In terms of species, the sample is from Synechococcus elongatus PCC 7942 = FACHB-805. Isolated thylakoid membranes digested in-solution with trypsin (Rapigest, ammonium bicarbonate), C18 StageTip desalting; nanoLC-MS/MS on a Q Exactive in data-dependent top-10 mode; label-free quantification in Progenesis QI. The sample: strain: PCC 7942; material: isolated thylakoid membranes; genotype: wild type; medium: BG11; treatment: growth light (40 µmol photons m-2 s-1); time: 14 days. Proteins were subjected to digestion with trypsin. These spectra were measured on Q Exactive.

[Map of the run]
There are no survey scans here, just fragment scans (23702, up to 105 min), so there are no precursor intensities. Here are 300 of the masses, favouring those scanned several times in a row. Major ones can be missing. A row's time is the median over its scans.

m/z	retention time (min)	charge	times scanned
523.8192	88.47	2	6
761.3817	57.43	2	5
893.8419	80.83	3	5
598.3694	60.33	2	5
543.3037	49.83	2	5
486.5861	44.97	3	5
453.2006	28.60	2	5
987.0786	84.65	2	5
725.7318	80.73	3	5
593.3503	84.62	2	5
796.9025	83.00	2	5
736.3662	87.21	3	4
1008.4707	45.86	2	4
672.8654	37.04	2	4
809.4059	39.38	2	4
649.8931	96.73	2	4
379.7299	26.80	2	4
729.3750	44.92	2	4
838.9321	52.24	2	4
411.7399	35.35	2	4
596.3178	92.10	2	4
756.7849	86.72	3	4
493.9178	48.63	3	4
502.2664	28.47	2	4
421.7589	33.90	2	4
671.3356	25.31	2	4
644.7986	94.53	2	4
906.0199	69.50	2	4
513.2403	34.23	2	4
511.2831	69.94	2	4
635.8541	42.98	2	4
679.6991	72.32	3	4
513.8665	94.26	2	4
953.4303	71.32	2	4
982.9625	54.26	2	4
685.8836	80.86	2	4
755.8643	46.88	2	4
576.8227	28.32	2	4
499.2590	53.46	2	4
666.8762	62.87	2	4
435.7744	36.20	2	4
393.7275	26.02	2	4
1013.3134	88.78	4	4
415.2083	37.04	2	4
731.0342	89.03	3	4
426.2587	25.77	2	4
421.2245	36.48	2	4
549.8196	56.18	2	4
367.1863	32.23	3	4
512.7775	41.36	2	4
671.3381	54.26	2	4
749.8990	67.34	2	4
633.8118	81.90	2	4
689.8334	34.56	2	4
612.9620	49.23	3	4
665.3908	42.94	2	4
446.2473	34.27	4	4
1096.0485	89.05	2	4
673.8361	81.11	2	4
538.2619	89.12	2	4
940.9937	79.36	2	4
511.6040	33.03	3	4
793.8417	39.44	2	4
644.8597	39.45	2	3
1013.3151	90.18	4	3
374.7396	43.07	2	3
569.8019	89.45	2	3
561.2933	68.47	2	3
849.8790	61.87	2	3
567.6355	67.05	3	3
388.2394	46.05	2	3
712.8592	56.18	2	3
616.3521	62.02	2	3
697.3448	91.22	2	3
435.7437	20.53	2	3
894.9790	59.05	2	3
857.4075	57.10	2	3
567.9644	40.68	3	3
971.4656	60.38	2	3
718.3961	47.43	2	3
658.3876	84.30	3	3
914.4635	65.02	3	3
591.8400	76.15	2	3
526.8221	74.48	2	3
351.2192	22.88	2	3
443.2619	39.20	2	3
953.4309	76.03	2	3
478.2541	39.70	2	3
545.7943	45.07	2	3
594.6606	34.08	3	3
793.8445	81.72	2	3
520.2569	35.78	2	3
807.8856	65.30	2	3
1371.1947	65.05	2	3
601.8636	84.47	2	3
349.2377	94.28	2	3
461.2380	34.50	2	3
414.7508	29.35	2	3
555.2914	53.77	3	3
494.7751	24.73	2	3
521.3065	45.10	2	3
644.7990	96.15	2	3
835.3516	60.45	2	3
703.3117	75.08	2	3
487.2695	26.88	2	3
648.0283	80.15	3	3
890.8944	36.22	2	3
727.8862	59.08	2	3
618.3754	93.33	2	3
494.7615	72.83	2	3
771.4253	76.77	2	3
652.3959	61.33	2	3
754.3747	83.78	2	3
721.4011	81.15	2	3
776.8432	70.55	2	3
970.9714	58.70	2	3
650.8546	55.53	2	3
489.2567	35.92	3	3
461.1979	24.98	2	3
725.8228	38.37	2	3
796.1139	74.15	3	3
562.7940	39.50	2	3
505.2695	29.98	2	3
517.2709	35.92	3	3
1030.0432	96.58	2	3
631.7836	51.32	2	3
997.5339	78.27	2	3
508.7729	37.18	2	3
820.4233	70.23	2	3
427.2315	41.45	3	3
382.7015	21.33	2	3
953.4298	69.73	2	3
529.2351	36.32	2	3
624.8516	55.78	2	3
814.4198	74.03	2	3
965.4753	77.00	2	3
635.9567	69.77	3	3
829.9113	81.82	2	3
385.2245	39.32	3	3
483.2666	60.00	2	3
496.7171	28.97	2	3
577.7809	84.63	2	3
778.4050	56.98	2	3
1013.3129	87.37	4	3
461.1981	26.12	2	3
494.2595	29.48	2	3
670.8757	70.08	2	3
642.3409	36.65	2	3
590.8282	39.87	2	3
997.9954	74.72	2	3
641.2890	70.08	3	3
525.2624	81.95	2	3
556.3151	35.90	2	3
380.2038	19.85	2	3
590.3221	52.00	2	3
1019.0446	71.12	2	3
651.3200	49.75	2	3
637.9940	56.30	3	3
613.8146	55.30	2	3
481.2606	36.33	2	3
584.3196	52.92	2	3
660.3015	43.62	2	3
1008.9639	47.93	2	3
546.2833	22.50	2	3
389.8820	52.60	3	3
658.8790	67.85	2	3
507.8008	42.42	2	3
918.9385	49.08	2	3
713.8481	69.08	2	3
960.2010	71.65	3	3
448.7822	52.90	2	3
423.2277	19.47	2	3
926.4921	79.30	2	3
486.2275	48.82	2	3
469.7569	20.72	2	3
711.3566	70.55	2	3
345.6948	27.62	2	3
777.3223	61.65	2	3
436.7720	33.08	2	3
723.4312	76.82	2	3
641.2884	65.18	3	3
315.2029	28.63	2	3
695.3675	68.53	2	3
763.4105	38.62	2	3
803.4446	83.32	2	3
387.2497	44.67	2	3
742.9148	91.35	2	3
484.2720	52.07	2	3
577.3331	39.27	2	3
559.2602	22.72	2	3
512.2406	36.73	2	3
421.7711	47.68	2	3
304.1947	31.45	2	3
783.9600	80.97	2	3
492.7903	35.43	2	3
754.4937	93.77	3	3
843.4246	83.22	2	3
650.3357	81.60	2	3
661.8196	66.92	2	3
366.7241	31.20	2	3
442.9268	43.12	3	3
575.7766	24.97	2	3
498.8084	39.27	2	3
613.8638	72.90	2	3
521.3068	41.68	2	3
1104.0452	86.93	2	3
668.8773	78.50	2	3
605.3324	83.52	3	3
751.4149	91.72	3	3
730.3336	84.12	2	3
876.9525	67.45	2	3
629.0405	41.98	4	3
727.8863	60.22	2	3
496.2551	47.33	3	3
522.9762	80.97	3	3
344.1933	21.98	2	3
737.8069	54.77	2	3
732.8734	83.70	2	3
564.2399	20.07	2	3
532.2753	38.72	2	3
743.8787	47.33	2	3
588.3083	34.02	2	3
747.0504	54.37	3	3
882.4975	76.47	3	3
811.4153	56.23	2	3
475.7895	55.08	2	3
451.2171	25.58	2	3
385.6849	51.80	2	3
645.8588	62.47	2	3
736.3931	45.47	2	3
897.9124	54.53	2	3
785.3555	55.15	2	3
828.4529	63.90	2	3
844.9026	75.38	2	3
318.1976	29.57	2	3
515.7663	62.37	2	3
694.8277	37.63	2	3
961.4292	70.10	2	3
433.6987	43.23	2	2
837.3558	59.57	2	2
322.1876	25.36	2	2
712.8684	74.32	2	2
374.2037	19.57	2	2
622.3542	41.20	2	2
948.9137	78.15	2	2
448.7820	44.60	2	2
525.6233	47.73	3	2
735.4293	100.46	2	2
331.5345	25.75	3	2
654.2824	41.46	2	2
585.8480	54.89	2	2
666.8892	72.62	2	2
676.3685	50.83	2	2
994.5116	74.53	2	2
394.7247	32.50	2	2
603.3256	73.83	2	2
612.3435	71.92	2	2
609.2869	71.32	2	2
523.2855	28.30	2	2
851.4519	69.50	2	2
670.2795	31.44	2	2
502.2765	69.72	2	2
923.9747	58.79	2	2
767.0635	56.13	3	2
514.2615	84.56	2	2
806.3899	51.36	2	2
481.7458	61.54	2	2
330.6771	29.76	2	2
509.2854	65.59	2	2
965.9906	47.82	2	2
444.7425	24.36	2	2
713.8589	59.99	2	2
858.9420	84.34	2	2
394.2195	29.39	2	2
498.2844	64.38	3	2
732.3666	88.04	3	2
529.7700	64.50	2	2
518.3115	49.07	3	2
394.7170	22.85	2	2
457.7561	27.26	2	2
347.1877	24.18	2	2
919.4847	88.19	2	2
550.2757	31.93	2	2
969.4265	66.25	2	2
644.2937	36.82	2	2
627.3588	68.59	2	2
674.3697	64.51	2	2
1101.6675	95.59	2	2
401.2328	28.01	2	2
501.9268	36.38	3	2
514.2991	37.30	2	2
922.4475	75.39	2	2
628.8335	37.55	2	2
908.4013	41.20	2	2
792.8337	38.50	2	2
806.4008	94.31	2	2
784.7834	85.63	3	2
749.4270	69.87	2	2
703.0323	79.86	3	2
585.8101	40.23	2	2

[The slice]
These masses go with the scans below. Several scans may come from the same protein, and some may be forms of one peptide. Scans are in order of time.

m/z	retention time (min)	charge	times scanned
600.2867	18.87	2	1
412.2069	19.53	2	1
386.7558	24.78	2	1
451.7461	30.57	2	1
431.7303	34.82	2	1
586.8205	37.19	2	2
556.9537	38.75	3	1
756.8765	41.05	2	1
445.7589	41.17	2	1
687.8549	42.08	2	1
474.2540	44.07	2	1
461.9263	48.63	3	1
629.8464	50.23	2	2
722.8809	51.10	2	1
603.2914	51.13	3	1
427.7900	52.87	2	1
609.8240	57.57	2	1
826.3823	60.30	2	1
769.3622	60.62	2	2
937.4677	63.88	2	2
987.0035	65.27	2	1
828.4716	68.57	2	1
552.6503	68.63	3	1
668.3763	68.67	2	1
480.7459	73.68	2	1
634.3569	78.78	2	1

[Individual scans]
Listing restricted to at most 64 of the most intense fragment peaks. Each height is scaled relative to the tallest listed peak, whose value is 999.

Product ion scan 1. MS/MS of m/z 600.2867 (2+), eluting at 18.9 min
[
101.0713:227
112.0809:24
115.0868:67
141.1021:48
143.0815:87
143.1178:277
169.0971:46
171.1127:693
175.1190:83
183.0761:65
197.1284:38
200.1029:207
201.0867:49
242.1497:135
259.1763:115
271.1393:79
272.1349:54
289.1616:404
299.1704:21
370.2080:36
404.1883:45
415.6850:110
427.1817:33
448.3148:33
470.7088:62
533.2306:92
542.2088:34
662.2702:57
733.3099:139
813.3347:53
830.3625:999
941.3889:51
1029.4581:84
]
Peptide: VAAQPAEEDNR (almost certain)
Peaks accounted for:
830.3625  y7
171.1127  b2
289.1616  y2
143.1178  a2
101.0713  imm(Q)
200.1029  int. AQ
733.3099  y6
242.1497  b3
415.6850  y7^2
533.2306  y4
143.0815  int. AA
1029.4581  y9
175.1190  y1
271.1393  int. AAQ
115.0868  int. AA-28
183.0761  int. AE-18
470.7088  y8-18^2
662.2702  y5
272.1349  y2-17
813.3347  y7-17
941.3889  y8-17
201.0867  int. AE
141.1021  int. PA-28
169.0971  int. PA
404.1883  y3
370.2080  b4
542.2088  int. PAEED
427.1817  int. PAEE

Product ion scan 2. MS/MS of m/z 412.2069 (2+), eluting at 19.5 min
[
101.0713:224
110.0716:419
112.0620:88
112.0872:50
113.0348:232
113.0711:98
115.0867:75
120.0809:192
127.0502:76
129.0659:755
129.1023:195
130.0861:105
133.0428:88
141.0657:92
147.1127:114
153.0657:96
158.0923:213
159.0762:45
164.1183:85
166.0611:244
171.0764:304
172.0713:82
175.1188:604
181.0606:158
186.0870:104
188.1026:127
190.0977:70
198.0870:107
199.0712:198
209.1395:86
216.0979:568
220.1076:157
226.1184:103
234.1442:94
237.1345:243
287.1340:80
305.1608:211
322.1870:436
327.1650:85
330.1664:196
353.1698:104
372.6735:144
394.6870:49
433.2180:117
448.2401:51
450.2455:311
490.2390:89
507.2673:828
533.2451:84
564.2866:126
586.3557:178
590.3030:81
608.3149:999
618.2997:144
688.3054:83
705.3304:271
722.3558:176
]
Peptide: TNTGQFR (almost certain)
Peaks accounted for:
608.3149  y5
507.2673  y4
175.1188  y1
216.0979  b2
322.1870  y2
450.2455  y3
705.3304  y6-17
101.0713  imm(Q)
158.0923  y1-17
305.1608  y2-17
199.0712  b2-17
120.0809  imm(F)
722.3558  y6
188.1026  a2
433.2180  y3-17
198.0870  b2-18
186.0870  int. GQ
353.1698  y6-17^2
141.0657  int. TG-18
490.2390  y4-17
590.3030  y5-18
287.1340  int. TGQ
112.0872  imm(R-17)
159.0762  int. TG

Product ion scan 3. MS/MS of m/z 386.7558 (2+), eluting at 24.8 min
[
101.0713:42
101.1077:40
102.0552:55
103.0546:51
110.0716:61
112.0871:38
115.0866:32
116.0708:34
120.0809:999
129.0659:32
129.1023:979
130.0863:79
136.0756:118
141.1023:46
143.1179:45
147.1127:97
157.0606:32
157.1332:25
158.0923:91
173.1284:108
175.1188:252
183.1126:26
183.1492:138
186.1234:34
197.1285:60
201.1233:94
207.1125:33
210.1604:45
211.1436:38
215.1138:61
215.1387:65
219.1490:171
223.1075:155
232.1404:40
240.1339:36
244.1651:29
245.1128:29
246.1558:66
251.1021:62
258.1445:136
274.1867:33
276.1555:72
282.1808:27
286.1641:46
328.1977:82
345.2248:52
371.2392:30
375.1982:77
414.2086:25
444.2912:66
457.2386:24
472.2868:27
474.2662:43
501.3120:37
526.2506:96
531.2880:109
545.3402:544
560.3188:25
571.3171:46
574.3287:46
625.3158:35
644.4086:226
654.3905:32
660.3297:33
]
Peptide: KVTVLGR (almost certain)
Peaks accounted for:
545.3402  y5
175.1188  y1
644.4086  y6
158.0923  y1-17
328.1977  y3-17
444.2912  y4
215.1138  y2-17
345.2248  y3
210.1604  b2-18
101.1077  a1
232.1404  y2
211.1436  b2-17
112.0871  imm(R-17)

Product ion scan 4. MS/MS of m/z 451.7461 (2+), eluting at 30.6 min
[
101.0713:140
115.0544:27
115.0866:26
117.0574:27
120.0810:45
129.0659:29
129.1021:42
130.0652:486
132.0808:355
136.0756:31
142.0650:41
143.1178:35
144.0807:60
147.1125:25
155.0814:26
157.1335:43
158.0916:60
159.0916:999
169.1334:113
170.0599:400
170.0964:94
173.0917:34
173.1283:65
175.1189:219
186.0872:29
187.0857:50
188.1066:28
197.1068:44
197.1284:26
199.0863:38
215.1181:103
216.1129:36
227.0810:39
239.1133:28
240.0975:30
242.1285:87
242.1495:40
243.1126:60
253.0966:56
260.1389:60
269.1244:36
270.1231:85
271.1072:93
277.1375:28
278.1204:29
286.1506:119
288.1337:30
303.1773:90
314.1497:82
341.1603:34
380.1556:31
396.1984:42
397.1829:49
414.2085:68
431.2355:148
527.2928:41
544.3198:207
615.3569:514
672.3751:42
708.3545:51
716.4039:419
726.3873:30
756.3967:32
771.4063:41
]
Peptide: WTALQQR (almost certain)
Peaks accounted for:
159.0916  imm(W)
615.3569  y5
716.4039  y6
175.1189  y1
544.3198  y4
431.2355  y3
101.0713  imm(Q)
286.1506  y2-17
303.1773  y2
270.1231  b2-18
414.2085  y3-17
158.0916  y1-17
260.1389  a2
527.2928  y4-17
242.1495  int. LQ
173.0917  int. TA
341.1603  b3-18
288.1337  b2
155.0814  int. TA-18

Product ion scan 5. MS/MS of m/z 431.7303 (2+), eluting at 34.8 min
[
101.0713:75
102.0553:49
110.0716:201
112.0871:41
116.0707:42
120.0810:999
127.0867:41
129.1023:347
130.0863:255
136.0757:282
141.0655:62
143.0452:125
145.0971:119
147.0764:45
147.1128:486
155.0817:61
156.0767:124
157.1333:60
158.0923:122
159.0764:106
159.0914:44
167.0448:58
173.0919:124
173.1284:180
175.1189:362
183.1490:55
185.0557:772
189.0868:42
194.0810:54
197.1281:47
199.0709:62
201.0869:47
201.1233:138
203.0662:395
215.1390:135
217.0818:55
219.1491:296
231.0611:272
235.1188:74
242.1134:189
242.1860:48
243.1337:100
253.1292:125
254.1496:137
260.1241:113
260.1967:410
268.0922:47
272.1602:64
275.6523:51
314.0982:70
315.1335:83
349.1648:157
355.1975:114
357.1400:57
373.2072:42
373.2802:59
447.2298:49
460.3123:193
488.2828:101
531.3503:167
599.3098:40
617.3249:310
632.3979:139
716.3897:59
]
Peptide: DDTASILK (almost certain)
Peaks accounted for:
147.1128  y1
260.1967  y2
203.0662  a2
129.1023  y1-18
231.0611  b2
130.0863  y1-17
460.3123  y4
242.1134  int. TAS-18
531.3503  y5
632.3979  y6
254.1496  int. ASI-18
260.1241  int. TAS
314.0982  b3-18
272.1602  int. ASI
373.2802  y3
242.1860  y2-18
373.2072  int. TASI

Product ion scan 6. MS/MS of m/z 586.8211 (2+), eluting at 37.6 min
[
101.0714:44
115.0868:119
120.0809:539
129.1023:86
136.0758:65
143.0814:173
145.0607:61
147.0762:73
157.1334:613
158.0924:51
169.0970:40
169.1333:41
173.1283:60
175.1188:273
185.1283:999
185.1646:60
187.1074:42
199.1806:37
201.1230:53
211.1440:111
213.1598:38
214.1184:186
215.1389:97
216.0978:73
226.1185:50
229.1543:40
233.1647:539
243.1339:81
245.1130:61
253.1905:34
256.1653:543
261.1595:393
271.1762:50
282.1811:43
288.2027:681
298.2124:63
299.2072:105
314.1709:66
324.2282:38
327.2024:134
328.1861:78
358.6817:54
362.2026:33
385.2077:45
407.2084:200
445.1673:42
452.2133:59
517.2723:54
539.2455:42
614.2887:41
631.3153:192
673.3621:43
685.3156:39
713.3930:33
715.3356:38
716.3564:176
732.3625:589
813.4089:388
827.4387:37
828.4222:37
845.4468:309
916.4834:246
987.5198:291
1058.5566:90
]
Peptide: LAAALTNNDLR isolated at M+1 (highly likely)
Peaks accounted for:
185.1283  b2
288.2027  y2
157.1334  a2
732.3625  y6
256.1653  b3
845.4468  y7
987.5198  y9
175.1188  y1
916.4834  y8
631.3153  y5
214.1184  int. AAA
143.0814  int. AA
327.2024  b4
115.0868  int. AA-28
299.2072  a4
215.1389  int. LT
1058.5566  y10
216.0978  int. TN
517.2723  y4
158.0924  y1-17
271.1762  y2-17
445.1673  int. TNND
614.2887  y5-17
715.3356  y6-17
828.4222  y7-17
827.4387  y7-18

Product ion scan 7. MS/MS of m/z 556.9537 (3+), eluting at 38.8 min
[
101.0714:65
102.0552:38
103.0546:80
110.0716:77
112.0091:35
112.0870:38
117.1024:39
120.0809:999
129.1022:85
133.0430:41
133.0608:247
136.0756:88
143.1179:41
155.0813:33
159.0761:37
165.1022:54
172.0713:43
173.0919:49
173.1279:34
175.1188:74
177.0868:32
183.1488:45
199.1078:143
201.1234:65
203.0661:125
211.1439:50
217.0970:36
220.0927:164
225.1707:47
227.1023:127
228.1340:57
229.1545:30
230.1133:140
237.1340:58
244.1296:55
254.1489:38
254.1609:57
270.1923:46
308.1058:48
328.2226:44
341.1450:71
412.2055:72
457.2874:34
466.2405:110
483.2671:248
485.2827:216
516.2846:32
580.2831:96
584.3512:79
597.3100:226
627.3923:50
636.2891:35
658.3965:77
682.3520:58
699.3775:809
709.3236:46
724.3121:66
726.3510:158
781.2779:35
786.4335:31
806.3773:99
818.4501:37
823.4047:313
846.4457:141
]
Peptide: RITNVDFPENPRPN (almost certain)
Peaks accounted for:
120.0809  imm(F)
699.3775  b6
823.4047  y7
483.2671  y4
133.0608  y1
597.3100  y5
485.2827  b4
726.3510  y6
199.1078  int. PE-28
846.4457  b7
230.1133  y2
227.1023  int. PE
466.2405  y4-17
806.3773  y7-17
580.2831  y5-17
584.3512  b5
412.2055  y7^2
341.1450  int. PEN
682.3520  b6-17
254.1609  int. PR
270.1923  b2
709.3236  y6-17
102.0552  imm(E)
112.0870  imm(R-17)
818.4501  a7
457.2874  a4

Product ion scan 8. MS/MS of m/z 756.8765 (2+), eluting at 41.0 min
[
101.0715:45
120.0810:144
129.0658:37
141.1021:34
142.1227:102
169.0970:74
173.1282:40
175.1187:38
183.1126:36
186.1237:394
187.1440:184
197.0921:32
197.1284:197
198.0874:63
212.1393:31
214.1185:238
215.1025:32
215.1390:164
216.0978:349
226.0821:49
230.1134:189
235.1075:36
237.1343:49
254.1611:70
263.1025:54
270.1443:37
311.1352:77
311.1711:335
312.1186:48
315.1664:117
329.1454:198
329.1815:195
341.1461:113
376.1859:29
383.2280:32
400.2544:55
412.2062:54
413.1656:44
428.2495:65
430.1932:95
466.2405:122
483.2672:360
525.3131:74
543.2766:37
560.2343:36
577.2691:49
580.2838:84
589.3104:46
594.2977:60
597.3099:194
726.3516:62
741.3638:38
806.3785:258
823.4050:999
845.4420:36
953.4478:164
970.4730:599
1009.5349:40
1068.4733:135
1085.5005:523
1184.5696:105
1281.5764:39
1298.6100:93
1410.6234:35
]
Against scan 7, this peptide measures about 156.10 Da lighter. The peaks in common include that scan's y2, y4, y5, y6, y7 and y7^2. Moved by the same mass: scan 7's b4 to 329.1815 (b3 here), b5 to 428.2495 (b4 here), b6 to 543.2766 (b5 here).
Peptide: ITNVDFPENPRPN (almost certain)
Peaks accounted for:
823.4050  y7
970.4730  y8
1085.5005  y9
186.1237  int. NV-28
483.2672  y4
216.0978  int. TN
311.1711  b3-18
806.3785  y7-17
214.1185  int. NV
329.1454  int. NVD
197.1284  b2-18
329.1815  b3
597.3099  y5
230.1134  y2
187.1440  a2
953.4478  y8-17
215.1390  b2
120.0810  imm(F)
1068.4733  y9-17
466.2405  y4-17
315.1664  int. TNV
341.1461  int. PEN
1184.5696  y10
430.1932  int. TNVD
1298.6100  y11
580.2838  y5-17
254.1611  int. PR
428.2495  b4
198.0874  int. TN-18
726.3516  y6
594.2977  int. PENPR
400.2544  a4
412.2062  y7^2
263.1025  int. DF
1281.5764  y11-17
543.2766  b5
235.1075  int. DF-28
215.1025  int. VD

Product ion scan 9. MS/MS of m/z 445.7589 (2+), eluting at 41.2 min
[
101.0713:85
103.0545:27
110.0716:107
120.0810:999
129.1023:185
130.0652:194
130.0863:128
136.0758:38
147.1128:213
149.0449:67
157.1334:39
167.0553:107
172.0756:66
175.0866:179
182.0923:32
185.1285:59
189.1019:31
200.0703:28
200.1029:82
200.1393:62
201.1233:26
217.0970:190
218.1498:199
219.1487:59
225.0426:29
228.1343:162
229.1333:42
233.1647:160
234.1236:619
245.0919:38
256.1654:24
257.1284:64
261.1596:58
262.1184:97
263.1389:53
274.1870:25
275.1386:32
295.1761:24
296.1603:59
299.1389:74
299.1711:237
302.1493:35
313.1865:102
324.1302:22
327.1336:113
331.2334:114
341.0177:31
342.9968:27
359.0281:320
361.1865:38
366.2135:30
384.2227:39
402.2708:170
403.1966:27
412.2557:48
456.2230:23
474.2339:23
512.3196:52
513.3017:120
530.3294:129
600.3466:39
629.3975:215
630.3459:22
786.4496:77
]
Peptide: NFVQALAK (almost certain)
Peaks accounted for:
120.0810  imm(F)
234.1236  a2
299.1711  int. VQA
629.3975  y6
147.1128  y1
218.1498  y2
129.1023  y1-18
402.2708  y4
228.1343  int. VQ
530.3294  y5
130.0863  y1-17
513.3017  y5-17
331.2334  y3
313.1865  int. QAL
262.1184  b2
101.0713  imm(Q)
200.1029  int. QA
200.1393  y2-18
185.1285  int. AL
412.2557  int. VQAL
157.1334  int. AL-28
384.2227  int. QALA
361.1865  b3
245.0919  b2-17
201.1233  y2-17
256.1654  int. ALA

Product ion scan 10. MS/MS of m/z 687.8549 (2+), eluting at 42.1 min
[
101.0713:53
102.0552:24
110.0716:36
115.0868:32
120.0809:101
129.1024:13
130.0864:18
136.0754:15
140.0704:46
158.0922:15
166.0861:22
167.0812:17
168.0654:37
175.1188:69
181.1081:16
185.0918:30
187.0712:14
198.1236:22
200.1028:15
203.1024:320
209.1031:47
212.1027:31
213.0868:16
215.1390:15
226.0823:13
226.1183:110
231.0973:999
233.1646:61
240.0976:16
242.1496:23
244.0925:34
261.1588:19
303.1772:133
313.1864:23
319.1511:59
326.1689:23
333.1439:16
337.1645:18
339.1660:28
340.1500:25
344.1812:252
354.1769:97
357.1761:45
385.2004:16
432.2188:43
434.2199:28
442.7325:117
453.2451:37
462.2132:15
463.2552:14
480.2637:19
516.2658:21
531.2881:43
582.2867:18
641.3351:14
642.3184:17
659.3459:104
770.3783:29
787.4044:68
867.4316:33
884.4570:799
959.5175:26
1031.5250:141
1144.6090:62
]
Peptide: TELFPQQVEQR (almost certain)
Peaks accounted for:
231.0973  b2
884.4570  y7
203.1024  a2
344.1812  b3
1031.5250  y8
303.1772  y2
442.7325  y7^2
226.1183  int. PQ
659.3459  y5
120.0809  imm(F)
354.1769  int. PQQ
175.1188  y1
787.4044  y6
1144.6090  y9
233.1646  int. LF-28
101.0713  imm(Q)
357.1761  int. QVE
531.2881  y4
432.2188  y3
453.2451  int. PQQV
867.4316  y7-17
770.3783  y6-17
434.2199  y7-17^2
339.1660  int. QVE-18
102.0552  imm(E)
326.1689  b3-18
198.1236  int. PQ-28
516.2658  y8^2
261.1588  int. LF
582.2867  int. PQQVE
642.3184  y5-17
213.0868  b2-18
385.2004  y6-18^2
158.0922  y1-17
641.3351  y5-18

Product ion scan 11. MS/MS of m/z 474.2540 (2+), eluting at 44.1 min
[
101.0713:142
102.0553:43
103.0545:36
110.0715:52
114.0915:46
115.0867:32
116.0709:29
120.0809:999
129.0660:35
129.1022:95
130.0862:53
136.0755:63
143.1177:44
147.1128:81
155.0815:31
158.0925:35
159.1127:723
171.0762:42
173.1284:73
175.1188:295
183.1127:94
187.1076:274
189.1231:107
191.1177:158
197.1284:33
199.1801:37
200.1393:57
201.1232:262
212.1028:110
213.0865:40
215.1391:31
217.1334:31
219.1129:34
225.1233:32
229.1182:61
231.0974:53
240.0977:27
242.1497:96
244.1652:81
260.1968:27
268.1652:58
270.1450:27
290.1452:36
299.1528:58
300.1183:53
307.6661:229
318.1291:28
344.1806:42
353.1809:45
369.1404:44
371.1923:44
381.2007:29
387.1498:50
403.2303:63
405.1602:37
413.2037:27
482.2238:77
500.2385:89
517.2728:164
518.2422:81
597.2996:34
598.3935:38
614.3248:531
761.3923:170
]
Peptide: SVFPNLDR (highly likely)
Peaks accounted for:
120.0809  imm(F)
159.1127  a2
614.3248  y5
175.1188  y1
187.1076  b2
201.1232  int. LD-28
307.6661  y5^2
761.3923  y6
517.2728  y4
212.1028  int. PN
403.2303  y3
229.1182  int. LD
299.1528  y5-17^2
290.1452  y2
158.0925  y1-17
597.2996  y5-17
381.2007  y6^2

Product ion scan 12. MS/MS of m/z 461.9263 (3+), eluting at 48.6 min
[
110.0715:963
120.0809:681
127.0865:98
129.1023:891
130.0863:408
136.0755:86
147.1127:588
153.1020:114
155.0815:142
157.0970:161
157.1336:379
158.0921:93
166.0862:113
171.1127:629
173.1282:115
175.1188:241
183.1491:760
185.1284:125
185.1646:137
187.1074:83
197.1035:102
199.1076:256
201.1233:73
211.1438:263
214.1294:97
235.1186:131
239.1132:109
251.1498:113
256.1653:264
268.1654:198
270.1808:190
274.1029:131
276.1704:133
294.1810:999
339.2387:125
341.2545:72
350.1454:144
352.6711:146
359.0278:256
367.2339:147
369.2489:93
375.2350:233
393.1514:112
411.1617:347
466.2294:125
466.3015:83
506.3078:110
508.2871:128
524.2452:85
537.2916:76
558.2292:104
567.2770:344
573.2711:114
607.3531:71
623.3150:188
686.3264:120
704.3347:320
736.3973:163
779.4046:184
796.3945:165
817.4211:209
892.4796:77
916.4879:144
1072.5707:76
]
Peptide: TPLGVVIHTGDFK (almost certain)
Peaks accounted for:
294.1810  y2
110.0715  imm(H)
129.1023  y1-18
183.1491  int. PL-28
120.0809  imm(F)
171.1127  a2
147.1127  y1
130.0863  y1-17
411.1617  int. HTGD
567.2770  y5
704.3347  y6
256.1653  int. GVV
211.1438  int. PL
199.1076  b2
817.4211  y7
268.1654  int. PLG
270.1808  int. LGV
157.0970  int. GV
367.2339  int. PLGV
352.6711  y6^2
916.4879  y8
276.1704  y2-18
274.1029  int. TGD
508.2871  y9^2
466.2294  y4
686.3264  y6-18
251.1498  int. IH
239.1132  int. HT
369.2489  int. LGVV
466.3015  int. PLGVV
1072.5707  y10

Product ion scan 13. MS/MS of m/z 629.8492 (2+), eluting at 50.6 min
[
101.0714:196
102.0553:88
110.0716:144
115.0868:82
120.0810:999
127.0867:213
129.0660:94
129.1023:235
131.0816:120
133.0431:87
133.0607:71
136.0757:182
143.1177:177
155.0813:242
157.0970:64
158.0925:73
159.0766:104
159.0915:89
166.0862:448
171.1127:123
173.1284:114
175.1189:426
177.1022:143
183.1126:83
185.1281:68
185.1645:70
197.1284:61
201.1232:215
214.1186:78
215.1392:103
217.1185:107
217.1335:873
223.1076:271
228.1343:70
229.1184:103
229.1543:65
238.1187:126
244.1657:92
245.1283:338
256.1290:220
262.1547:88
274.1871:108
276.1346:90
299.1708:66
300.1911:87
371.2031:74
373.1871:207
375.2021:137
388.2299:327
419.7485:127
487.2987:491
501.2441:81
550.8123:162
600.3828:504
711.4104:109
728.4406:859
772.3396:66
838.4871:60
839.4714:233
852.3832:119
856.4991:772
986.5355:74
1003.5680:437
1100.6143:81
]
Peptide: TGPFQQIVNVR (almost certain)
Peaks accounted for:
120.0810  imm(F)
217.1335  int. PF-28
728.4406  y6
856.4991  y7
600.3828  y5
487.2987  y4
1003.5680  y8
175.1189  y1
245.1283  int. PF
388.2299  y3
155.0813  int. GP
839.4714  y7-17
256.1290  b3
127.0867  int. GP-28
373.1871  int. PFQ
101.0714  imm(Q)
550.8123  y9^2
238.1187  b3-18
131.0816  a2
711.4104  y6-17
274.1871  y2
159.0766  b2
276.1346  int. FQ
501.2441  int. PFQQ
1100.6143  y9
214.1186  int. VN
371.2031  y3-17
986.5355  y8-17
158.0925  y1-17
228.1343  a3

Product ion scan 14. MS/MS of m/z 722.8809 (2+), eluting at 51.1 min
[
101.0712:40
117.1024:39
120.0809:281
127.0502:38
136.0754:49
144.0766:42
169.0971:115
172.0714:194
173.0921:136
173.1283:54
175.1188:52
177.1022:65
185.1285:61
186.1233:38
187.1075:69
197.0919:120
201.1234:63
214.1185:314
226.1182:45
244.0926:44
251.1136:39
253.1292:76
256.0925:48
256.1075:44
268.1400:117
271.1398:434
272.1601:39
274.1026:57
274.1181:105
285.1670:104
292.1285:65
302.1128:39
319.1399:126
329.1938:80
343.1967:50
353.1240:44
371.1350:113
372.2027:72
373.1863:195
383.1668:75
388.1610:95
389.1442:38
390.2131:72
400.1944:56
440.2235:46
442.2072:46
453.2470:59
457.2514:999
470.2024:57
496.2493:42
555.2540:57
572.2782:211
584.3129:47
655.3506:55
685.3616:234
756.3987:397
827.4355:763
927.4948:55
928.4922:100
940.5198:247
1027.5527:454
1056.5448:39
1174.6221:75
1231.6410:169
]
Peptide: VNGFSIAAIDQRPG (almost certain)
Peaks accounted for:
457.2514  y4
827.4355  y8
1027.5527  y10
271.1398  b3
756.3987  y7
214.1185  b2
120.0809  imm(F)
940.5198  y9
685.3616  y6
572.2782  y5
172.0714  int. NG
1231.6410  y12
173.0921  y2
319.1399  int. NGF
197.0919  b2-17
274.1181  int. GFS-18
285.1670  int. QR
329.1938  y3
253.1292  b3-18
1174.6221  y11
292.1285  int. GFS
201.1234  int. SI
185.1285  int. IA
555.2540  y5-17
400.1944  b4-18
173.1283  int. SI-28
343.1967  int. SIAA
440.2235  y4-17
244.0926  int. DQ
144.0766  int. NG-28
101.0712  imm(Q)
272.1601  int. SIA
186.1233  a2

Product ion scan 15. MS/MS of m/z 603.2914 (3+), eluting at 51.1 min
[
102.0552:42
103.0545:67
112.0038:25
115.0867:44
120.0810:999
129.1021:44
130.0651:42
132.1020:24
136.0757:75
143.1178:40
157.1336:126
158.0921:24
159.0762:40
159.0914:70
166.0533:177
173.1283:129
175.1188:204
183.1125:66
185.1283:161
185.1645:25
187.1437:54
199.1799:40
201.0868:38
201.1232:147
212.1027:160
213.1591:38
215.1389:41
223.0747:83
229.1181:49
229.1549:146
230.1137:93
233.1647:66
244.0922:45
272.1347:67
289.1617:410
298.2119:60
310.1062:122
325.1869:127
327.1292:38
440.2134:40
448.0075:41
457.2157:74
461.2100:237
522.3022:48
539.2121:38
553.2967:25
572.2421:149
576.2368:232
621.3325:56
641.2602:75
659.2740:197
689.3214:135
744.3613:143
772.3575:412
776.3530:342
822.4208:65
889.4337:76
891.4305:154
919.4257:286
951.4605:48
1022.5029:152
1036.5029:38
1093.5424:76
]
Peptide: RNADDSLFISLDGDNR (almost certain)
Peaks accounted for:
120.0810  imm(F)
772.3575  b7
289.1617  y2
776.3530  y7
919.4257  b8
461.2100  y4
576.2368  y5
175.1188  y1
659.2740  b6
891.4305  a8
572.2421  b5
201.1232  int. SL
744.3613  a7
689.3214  y6
173.1283  int. SL-28
889.4337  y8
641.2602  b6-18
457.2157  b4
272.1347  y2-17
183.1125  int. SL-18
229.1181  int. LD
1036.5029  y9
158.0921  y1-17

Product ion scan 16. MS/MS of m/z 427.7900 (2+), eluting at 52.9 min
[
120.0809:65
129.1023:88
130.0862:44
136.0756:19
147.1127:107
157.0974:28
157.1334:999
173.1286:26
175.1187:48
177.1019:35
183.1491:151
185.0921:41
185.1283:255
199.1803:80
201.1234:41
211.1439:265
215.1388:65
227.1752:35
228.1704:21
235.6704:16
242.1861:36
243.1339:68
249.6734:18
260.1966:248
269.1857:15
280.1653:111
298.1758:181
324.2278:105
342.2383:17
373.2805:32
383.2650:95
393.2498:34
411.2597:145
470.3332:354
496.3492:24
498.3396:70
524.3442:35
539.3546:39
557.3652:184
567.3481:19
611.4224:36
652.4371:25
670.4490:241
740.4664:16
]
Peptide: ALLSPLLK (almost certain)
Peaks accounted for:
157.1334  a2
470.3332  y4
211.1439  int. PL
185.1283  b2
260.1966  y2
670.4490  y6
557.3652  y5
298.1758  int. LSP
183.1491  int. PL-28
411.2597  int. LLSP
280.1653  int. LSP-18
147.1127  y1
324.2278  int. PLL
383.2650  y7-18^2
129.1023  y1-18
199.1803  int. LL-28
130.0862  y1-17
201.1234  int. LS
185.0921  int. SP
539.3546  y5-18
242.1861  y2-18
227.1752  int. LL
373.2805  y3
157.0974  int. SP-28
173.1286  int. LS-28
652.4371  y6-18
235.6704  y4^2

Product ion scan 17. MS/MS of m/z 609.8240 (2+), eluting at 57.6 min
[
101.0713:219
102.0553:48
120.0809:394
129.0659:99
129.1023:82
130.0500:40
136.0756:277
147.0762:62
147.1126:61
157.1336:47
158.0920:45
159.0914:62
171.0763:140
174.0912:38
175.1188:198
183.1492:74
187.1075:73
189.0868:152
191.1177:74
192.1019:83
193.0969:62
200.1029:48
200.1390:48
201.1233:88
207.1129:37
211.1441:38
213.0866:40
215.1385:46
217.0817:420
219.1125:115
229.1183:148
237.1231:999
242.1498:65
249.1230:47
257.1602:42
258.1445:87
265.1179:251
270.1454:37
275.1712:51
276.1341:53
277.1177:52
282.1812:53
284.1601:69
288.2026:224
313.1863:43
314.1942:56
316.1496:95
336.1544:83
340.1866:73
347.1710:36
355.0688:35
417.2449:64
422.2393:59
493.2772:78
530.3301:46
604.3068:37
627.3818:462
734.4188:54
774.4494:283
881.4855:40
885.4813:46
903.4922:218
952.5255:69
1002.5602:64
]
Peptide: TYAFLQAFQK isolated at M+2 (highly likely)
Peaks accounted for:
237.1231  a2
120.0809  imm(F)
136.0756  imm(Y)
265.1179  b2
101.0713  imm(Q)
258.1445  y2-17
336.1544  b3
129.1023  y1-18
493.2772  y4
952.5255  y8
147.1126  y1
422.2393  y3
734.4188  y6
275.1712  y2
313.1863  int. LQA
257.1602  y2-18
881.4855  y7
604.3068  y5-17
347.1710  int. QAF

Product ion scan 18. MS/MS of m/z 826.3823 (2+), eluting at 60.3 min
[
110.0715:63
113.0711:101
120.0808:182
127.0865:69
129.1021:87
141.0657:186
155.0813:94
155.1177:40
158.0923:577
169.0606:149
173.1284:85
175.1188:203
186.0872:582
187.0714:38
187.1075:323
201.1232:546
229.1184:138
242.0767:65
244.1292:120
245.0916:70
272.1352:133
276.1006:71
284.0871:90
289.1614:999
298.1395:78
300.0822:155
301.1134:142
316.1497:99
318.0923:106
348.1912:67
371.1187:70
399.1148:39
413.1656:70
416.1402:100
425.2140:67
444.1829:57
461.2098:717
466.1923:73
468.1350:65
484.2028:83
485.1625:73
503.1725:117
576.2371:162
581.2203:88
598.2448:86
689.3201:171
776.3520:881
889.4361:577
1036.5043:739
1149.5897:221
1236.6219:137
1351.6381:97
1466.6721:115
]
Relative to scan 15, this peptide measures about 156.10 Da lighter. Recurring here: scan 15's y1, y2, y4, y5, y6, y7, y8 and y9. Moved by the same mass: that scan's b4 to 301.1134 (b3 here), b5 to 416.1402 (b4 here), b6 to 503.1725 (b5 here).
Peptide: NADDSLFISLDGDNR (almost certain)
Peaks accounted for:
289.1614  y2
776.3520  y7
1036.5043  y9
461.2098  y4
186.0872  b2
158.0923  a2
889.4361  y8
201.1232  int. SL
1149.5897  y10
175.1188  y1
120.0808  imm(F)
689.3201  y6
576.2371  y5
300.0822  int. DDS-18
169.0606  b2-17
301.1134  b3
229.1184  int. LD
1236.6219  y11
272.1352  y2-17
503.1725  b5
1466.6721  y13
318.0923  int. DDS
416.1402  b4
316.1497  int. DSL
1351.6381  y12
284.0871  b3-17
598.2448  b6-18
173.1284  int. SL-28
298.1395  int. DSL-18
485.1625  b5-18
348.1912  int. SLF
444.1829  y4-17
399.1148  b4-17
187.0714  int. AD

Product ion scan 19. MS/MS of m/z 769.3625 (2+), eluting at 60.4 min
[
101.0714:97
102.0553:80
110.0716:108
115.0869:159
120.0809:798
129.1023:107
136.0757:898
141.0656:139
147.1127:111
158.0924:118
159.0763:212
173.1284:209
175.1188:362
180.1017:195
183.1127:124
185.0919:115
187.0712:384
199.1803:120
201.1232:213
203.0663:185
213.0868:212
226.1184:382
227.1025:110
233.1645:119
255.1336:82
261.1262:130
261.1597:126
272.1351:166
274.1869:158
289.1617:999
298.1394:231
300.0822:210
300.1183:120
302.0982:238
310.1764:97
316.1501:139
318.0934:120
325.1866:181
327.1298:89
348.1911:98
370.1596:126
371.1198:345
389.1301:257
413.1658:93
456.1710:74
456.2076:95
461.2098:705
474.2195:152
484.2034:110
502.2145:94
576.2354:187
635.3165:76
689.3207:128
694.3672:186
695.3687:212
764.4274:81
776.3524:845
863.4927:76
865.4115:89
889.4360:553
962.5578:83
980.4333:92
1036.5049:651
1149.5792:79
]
Compared with scan 18, this peptide measures about 114.04 Da lighter. Shared peaks include that scan's y2, y4, y5, y6, y7, y8, y9 and y10. Shifted by that mass: that scan's b3 to 187.0712 (b2 here), b4 to 302.0982 (b3 here), b5 to 389.1301 (b4 here).
Peptide: ADDSLFISLDGDNR (almost certain)
Peaks accounted for:
289.1617  y2
776.3524  y7
120.0809  imm(F)
461.2098  y4
1036.5049  y9
889.4360  y8
187.0712  b2
175.1188  y1
371.1198  b4-18
389.1301  b4
302.0982  b3
298.1394  int. DSL-18
201.1232  int. SL
159.0763  a2
300.0822  int. DDS-18
173.1284  int. SL-28
576.2354  y5
203.0663  int. DS
272.1351  y2-17
474.2195  a5
316.1501  int. DSL
689.3207  y6
261.1597  int. LF
183.1127  int. SL-18
318.0934  int. DDS
233.1645  int. LF-28
158.0924  y1-17
484.2034  b5-18
348.1911  int. SLF
502.2145  b5
1149.5792  y10

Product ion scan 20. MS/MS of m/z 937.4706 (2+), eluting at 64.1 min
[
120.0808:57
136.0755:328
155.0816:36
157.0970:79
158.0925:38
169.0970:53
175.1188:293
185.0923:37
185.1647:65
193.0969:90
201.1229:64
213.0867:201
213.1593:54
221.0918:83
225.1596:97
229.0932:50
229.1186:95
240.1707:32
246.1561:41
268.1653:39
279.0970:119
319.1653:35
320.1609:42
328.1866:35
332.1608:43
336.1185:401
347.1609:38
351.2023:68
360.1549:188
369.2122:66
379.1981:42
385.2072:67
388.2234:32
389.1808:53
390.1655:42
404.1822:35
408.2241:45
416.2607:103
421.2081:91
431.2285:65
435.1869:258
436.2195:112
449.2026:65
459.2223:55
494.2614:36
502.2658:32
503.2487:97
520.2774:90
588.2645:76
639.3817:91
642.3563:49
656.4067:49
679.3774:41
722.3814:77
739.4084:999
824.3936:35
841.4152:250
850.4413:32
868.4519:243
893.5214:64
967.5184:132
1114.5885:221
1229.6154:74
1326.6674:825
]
Peptide: VGYDLPDFVEPPEAVAR (almost certain)
Peaks accounted for:
739.4084  y7
1326.6674  y12
336.1185  int. GYD
136.0755  imm(Y)
175.1188  y1
435.1869  b4
868.4519  y8
1114.5885  y10
213.0867  int. PD
360.1549  int. PDF
967.5184  y9
279.0970  int. YD
416.2607  y4
229.1186  int. DL
193.0969  int. GY-28
221.0918  int. GY
157.0970  b2
722.3814  y7-17
588.2645  int. PDFVE
1229.6154  y11
449.2026  int. GYDL
201.1229  int. DL-28
120.0808  imm(F)
459.2223  int. PDFV
642.3563  y6
320.1609  b3
246.1561  y2
158.0925  y1-17
185.0923  int. PD-28
494.2614  int. PPEAV
850.4413  y8-18

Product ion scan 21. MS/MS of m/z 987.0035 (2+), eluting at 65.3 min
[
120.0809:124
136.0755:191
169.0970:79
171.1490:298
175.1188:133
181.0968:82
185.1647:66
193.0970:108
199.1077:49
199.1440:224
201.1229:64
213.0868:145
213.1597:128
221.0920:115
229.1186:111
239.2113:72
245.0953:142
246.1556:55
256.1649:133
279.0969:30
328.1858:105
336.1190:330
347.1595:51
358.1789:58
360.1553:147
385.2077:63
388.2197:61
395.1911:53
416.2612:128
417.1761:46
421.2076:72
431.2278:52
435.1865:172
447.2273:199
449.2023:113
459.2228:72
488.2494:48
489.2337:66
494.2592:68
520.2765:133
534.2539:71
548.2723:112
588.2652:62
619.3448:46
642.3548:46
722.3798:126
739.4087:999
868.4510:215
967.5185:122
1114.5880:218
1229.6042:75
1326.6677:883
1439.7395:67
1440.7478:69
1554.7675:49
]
Compared with scan 20, the neutral mass is about 99.07 Da heavier. Recurring here: scan 20's y4, y6, y7, y8, y9, y10, y11 and y12. Shifted by that mass: that scan's b2 to 256.1649 (b3 here), b4 to 534.2539 (b5 here).
Peptide: VVGYDLPDFVEPPEAVAR (almost certain)
Peaks accounted for:
739.4087  y7
1326.6677  y12
336.1190  int. GYD
171.1490  a2
199.1440  b2
1114.5880  y10
868.4510  y8
136.0755  imm(Y)
435.1865  int. VGYD
360.1553  int. PDF
213.0868  int. PD
256.1649  b3
175.1188  y1
416.2612  y4
722.3798  y7-17
120.0809  imm(F)
967.5185  y9
221.0920  int. GY
449.2023  int. GYDL
229.1186  int. DL
193.0970  int. GY-28
1229.6042  y11
459.2228  int. PDFV
534.2539  b5
1440.7478  y13 13C
494.2592  int. PPEAV
1439.7395  y13
489.2337  int. YDLP
201.1229  int. DL-28
588.2652  int. PDFVE
246.1556  y2
395.1911  int. PPEA
1554.7675  y14
642.3548  y6
279.0969  int. YD

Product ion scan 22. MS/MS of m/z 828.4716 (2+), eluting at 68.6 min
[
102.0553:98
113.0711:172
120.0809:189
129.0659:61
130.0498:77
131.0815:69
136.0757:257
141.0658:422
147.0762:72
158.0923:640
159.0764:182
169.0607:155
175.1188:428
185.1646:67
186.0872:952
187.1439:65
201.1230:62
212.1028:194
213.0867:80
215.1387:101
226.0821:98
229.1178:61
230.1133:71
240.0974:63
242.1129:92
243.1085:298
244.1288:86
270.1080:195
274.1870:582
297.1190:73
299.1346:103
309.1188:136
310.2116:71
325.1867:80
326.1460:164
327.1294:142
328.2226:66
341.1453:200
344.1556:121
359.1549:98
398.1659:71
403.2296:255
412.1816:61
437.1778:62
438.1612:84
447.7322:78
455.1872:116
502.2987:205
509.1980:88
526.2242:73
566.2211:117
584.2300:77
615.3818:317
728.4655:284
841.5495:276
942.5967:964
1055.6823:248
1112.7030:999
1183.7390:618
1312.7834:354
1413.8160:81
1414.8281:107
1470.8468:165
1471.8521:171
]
Peptide: NAGTEAGITLLLVEVR (almost certain)
Peaks accounted for:
1112.7030  y10
942.5967  y8
186.0872  b2
158.0923  a2
1183.7390  y11
274.1870  y2
175.1188  y1
141.0658  int. GT-18
1312.7834  y12
615.3818  y5
243.1085  b3
728.4655  y6
841.5495  y7
403.2296  y3
1055.6823  y9
502.2987  y4
212.1028  int. AGT-18
159.0764  int. GT
1471.8521  y14 13C
1470.8468  y14
326.1460  b4-18
169.0607  b2-17
327.1294  b4-17
344.1556  b4
455.1872  b5-18
215.1387  int. IT
102.0553  imm(E)
359.1549  int. AGTE
226.0821  b3-17
584.2300  b7-17
526.2242  b6-18
310.2116  int. ITL-18
230.1133  int. AGT
131.0815  int. GT-28
328.2226  int. ITL
187.1439  int. IT-28
201.1230  int. VE-28
229.1178  int. VE
129.0659  int. AG

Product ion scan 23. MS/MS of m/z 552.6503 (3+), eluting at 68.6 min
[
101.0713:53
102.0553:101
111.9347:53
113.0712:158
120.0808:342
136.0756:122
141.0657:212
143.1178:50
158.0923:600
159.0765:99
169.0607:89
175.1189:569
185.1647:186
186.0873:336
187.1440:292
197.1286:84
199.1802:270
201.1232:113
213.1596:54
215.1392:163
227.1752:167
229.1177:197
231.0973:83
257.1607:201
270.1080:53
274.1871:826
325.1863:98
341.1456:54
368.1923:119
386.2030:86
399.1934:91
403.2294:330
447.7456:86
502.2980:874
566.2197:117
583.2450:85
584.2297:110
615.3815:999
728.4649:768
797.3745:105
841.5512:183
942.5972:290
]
Same neutral mass as scan 22, at another charge and at about the same time. Recurring here: scan 22's y1, y2, y3, y4, y5, y6, y7 and y8.
Peptide: NAGTEAGITLLLVEVR (almost certain)
Peaks accounted for:
615.3815  y5
502.2980  y4
274.1871  y2
728.4649  y6
158.0923  a2
175.1189  y1
186.0873  b2
403.2294  y3
187.1440  int. IT-28
942.5972  y8
199.1802  int. LL-28
141.0657  int. GT-18
257.1607  y2-17
229.1177  int. VE
185.1647  int. LV-28
841.5512  y7
227.1752  int. LL
215.1392  int. IT
201.1232  int. VE-28
584.2297  b7-17
797.3745  b9-18
102.0553  imm(E)
159.0765  int. GT
169.0607  b2-17
386.2030  y3-17
583.2450  b7-18
197.1286  int. IT-18
231.0973  int. TE
213.1596  int. LV

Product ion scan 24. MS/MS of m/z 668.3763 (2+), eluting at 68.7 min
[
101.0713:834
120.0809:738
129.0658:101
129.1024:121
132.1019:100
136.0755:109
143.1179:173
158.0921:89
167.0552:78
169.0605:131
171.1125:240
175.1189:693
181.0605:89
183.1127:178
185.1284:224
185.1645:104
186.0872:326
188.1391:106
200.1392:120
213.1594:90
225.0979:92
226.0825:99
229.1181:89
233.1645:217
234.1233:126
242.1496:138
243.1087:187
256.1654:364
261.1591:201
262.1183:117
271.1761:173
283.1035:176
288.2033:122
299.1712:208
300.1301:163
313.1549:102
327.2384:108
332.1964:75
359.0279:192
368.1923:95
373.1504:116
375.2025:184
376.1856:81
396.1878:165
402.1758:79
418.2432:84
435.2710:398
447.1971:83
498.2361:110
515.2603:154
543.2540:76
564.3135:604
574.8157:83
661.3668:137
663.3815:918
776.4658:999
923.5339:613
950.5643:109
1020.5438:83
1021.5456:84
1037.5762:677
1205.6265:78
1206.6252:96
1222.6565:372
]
Peptide: IGQNFLVEFIR (almost certain)
Peaks accounted for:
776.4658  y6
663.3815  y5
101.0713  imm(Q)
120.0809  imm(F)
175.1189  y1
1037.5762  y8
923.5339  y7
564.3135  y4
435.2710  y3
1222.6565  y10
186.0872  int. GQ
171.1125  b2
233.1645  int. FL-28
299.1712  b3
261.1591  int. FL
243.1087  int. QN
375.2025  int. NFL
143.1179  a2
271.1761  a3
396.1878  b4-17
300.1301  int. GQN
234.1233  int. NF-28
288.2033  y2
262.1183  int. NF
185.1645  int. LV-28
1206.6252  y10-17 13C
213.1594  int. LV
229.1181  int. VE
158.0921  y1-17
418.2432  y3-17
1021.5456  y8-17 13C
447.1971  int. GQNF
1020.5438  y8-17
376.1856  int. VEF
1205.6265  y10-17
543.2540  b5-17
332.1964  y5^2

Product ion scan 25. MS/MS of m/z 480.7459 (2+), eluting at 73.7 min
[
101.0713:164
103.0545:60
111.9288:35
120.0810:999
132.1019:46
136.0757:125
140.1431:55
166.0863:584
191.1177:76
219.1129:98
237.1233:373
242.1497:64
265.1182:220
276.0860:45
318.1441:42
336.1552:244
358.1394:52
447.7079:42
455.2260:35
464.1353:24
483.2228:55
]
Peptide: TYAFLQAF (almost certain)
Peaks accounted for:
120.0810  imm(F)
166.0863  y1
237.1233  y2
336.1552  b3
265.1182  b2
101.0713  imm(Q)
136.0757  imm(Y)
219.1129  y2-18
242.1497  int. LQ
483.2228  b4
318.1441  b3-18
455.2260  a4

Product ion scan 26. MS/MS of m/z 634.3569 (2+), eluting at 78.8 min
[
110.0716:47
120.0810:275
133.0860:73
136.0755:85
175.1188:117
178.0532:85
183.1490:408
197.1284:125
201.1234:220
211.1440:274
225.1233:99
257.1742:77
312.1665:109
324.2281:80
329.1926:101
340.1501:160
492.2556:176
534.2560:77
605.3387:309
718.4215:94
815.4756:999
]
Peptide: [Gln->pyro-Glu]-QLDIPIIYGPR (almost certain)
Peaks accounted for:
815.4756  y7
183.1490  int. IP-28
605.3387  y5
211.1440  int. IP
492.2556  y4
340.1501  b3
197.1284  a2
175.1188  y1
312.1665  y3-17
329.1926  y3
225.1233  b2
718.4215  y6
136.0755  imm(Y)
324.2281  int. IPI

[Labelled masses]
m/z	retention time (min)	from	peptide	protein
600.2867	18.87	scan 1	VAAQPAEEDNR	rnj
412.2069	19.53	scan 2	TNTGQFR	DUF3887 domain-containing protein (Q31QP4)
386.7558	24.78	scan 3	KVTVLGR	rnj
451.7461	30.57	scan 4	WTALQQR	DUF3887 domain-containing protein (Q31QP4)
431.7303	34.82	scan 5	DDTASILK	DUF3887 domain-containing protein (Q31QP4)
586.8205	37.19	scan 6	LAAALTNNDLR isolated at M+1	DUF3887 domain-containing protein (Q31QP4)
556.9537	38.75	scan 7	RITNVDFPENPRPN	DUF3887 domain-containing protein (Q31QP4)
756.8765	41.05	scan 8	ITNVDFPENPRPN	DUF3887 domain-containing protein (Q31QP4)
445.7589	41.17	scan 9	NFVQALAK	DUF3887 domain-containing protein (Q31QP4)
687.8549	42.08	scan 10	TELFPQQVEQR	DUF3887 domain-containing protein (Q31QP4)
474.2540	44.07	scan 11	SVFPNLDR	rnj
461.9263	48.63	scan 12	TPLGVVIHTGDFK	rnj
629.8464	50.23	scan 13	TGPFQQIVNVR	DUF3887 domain-containing protein (Q31QP4)
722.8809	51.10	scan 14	VNGFSIAAIDQRPG	DUF3887 domain-containing protein (Q31QP4)
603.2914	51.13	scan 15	RNADDSLFISLDGDNR	DUF3887 domain-containing protein (Q31QP4)
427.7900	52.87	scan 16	ALLSPLLK	DUF3887 domain-containing protein (Q31QP4)
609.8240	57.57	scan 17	TYAFLQAFQK isolated at M+2	DUF3887 domain-containing protein (Q31QP4)
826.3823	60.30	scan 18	NADDSLFISLDGDNR	DUF3887 domain-containing protein (Q31QP4)
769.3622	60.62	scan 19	ADDSLFISLDGDNR	DUF3887 domain-containing protein (Q31QP4)
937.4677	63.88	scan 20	VGYDLPDFVEPPEAVAR	DUF3887 domain-containing protein (Q31QP4)
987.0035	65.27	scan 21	VVGYDLPDFVEPPEAVAR	DUF3887 domain-containing protein (Q31QP4)
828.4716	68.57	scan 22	NAGTEAGITLLLVEVR	DUF3887 domain-containing protein (Q31QP4)
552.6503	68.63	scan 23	NAGTEAGITLLLVEVR	DUF3887 domain-containing protein (Q31QP4)
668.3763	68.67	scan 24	IGQNFLVEFIR	rnj
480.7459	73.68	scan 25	TYAFLQAF	DUF3887 domain-containing protein (Q31QP4)
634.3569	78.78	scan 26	[Gln->pyro-Glu]-QLDIPIIYGPR	rnj

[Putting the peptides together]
- Scans 1, 3, 11, 12, 24 and 26: 6 peptides of Ribonuclease J (rnj, Q31M43). These scans cover residues 103-113, 145-155, 170-182, 227-234, 268-274 and 583-593 of its 609 residues.
- Scans 2, 4, 5, 6, 7, 8, 9, 10, 13, 14, 15, 16, 17, 18, 19, 20, 21, 22, 23 and 25: 19 peptides of DUF3887 domain-containing protein (Synpcc7942_0593, Q31QP4). These scans cover residues 49-66, 72-82, 95-108, 118-124, 135-160, 168-220 and 222-250 of its 250 residues.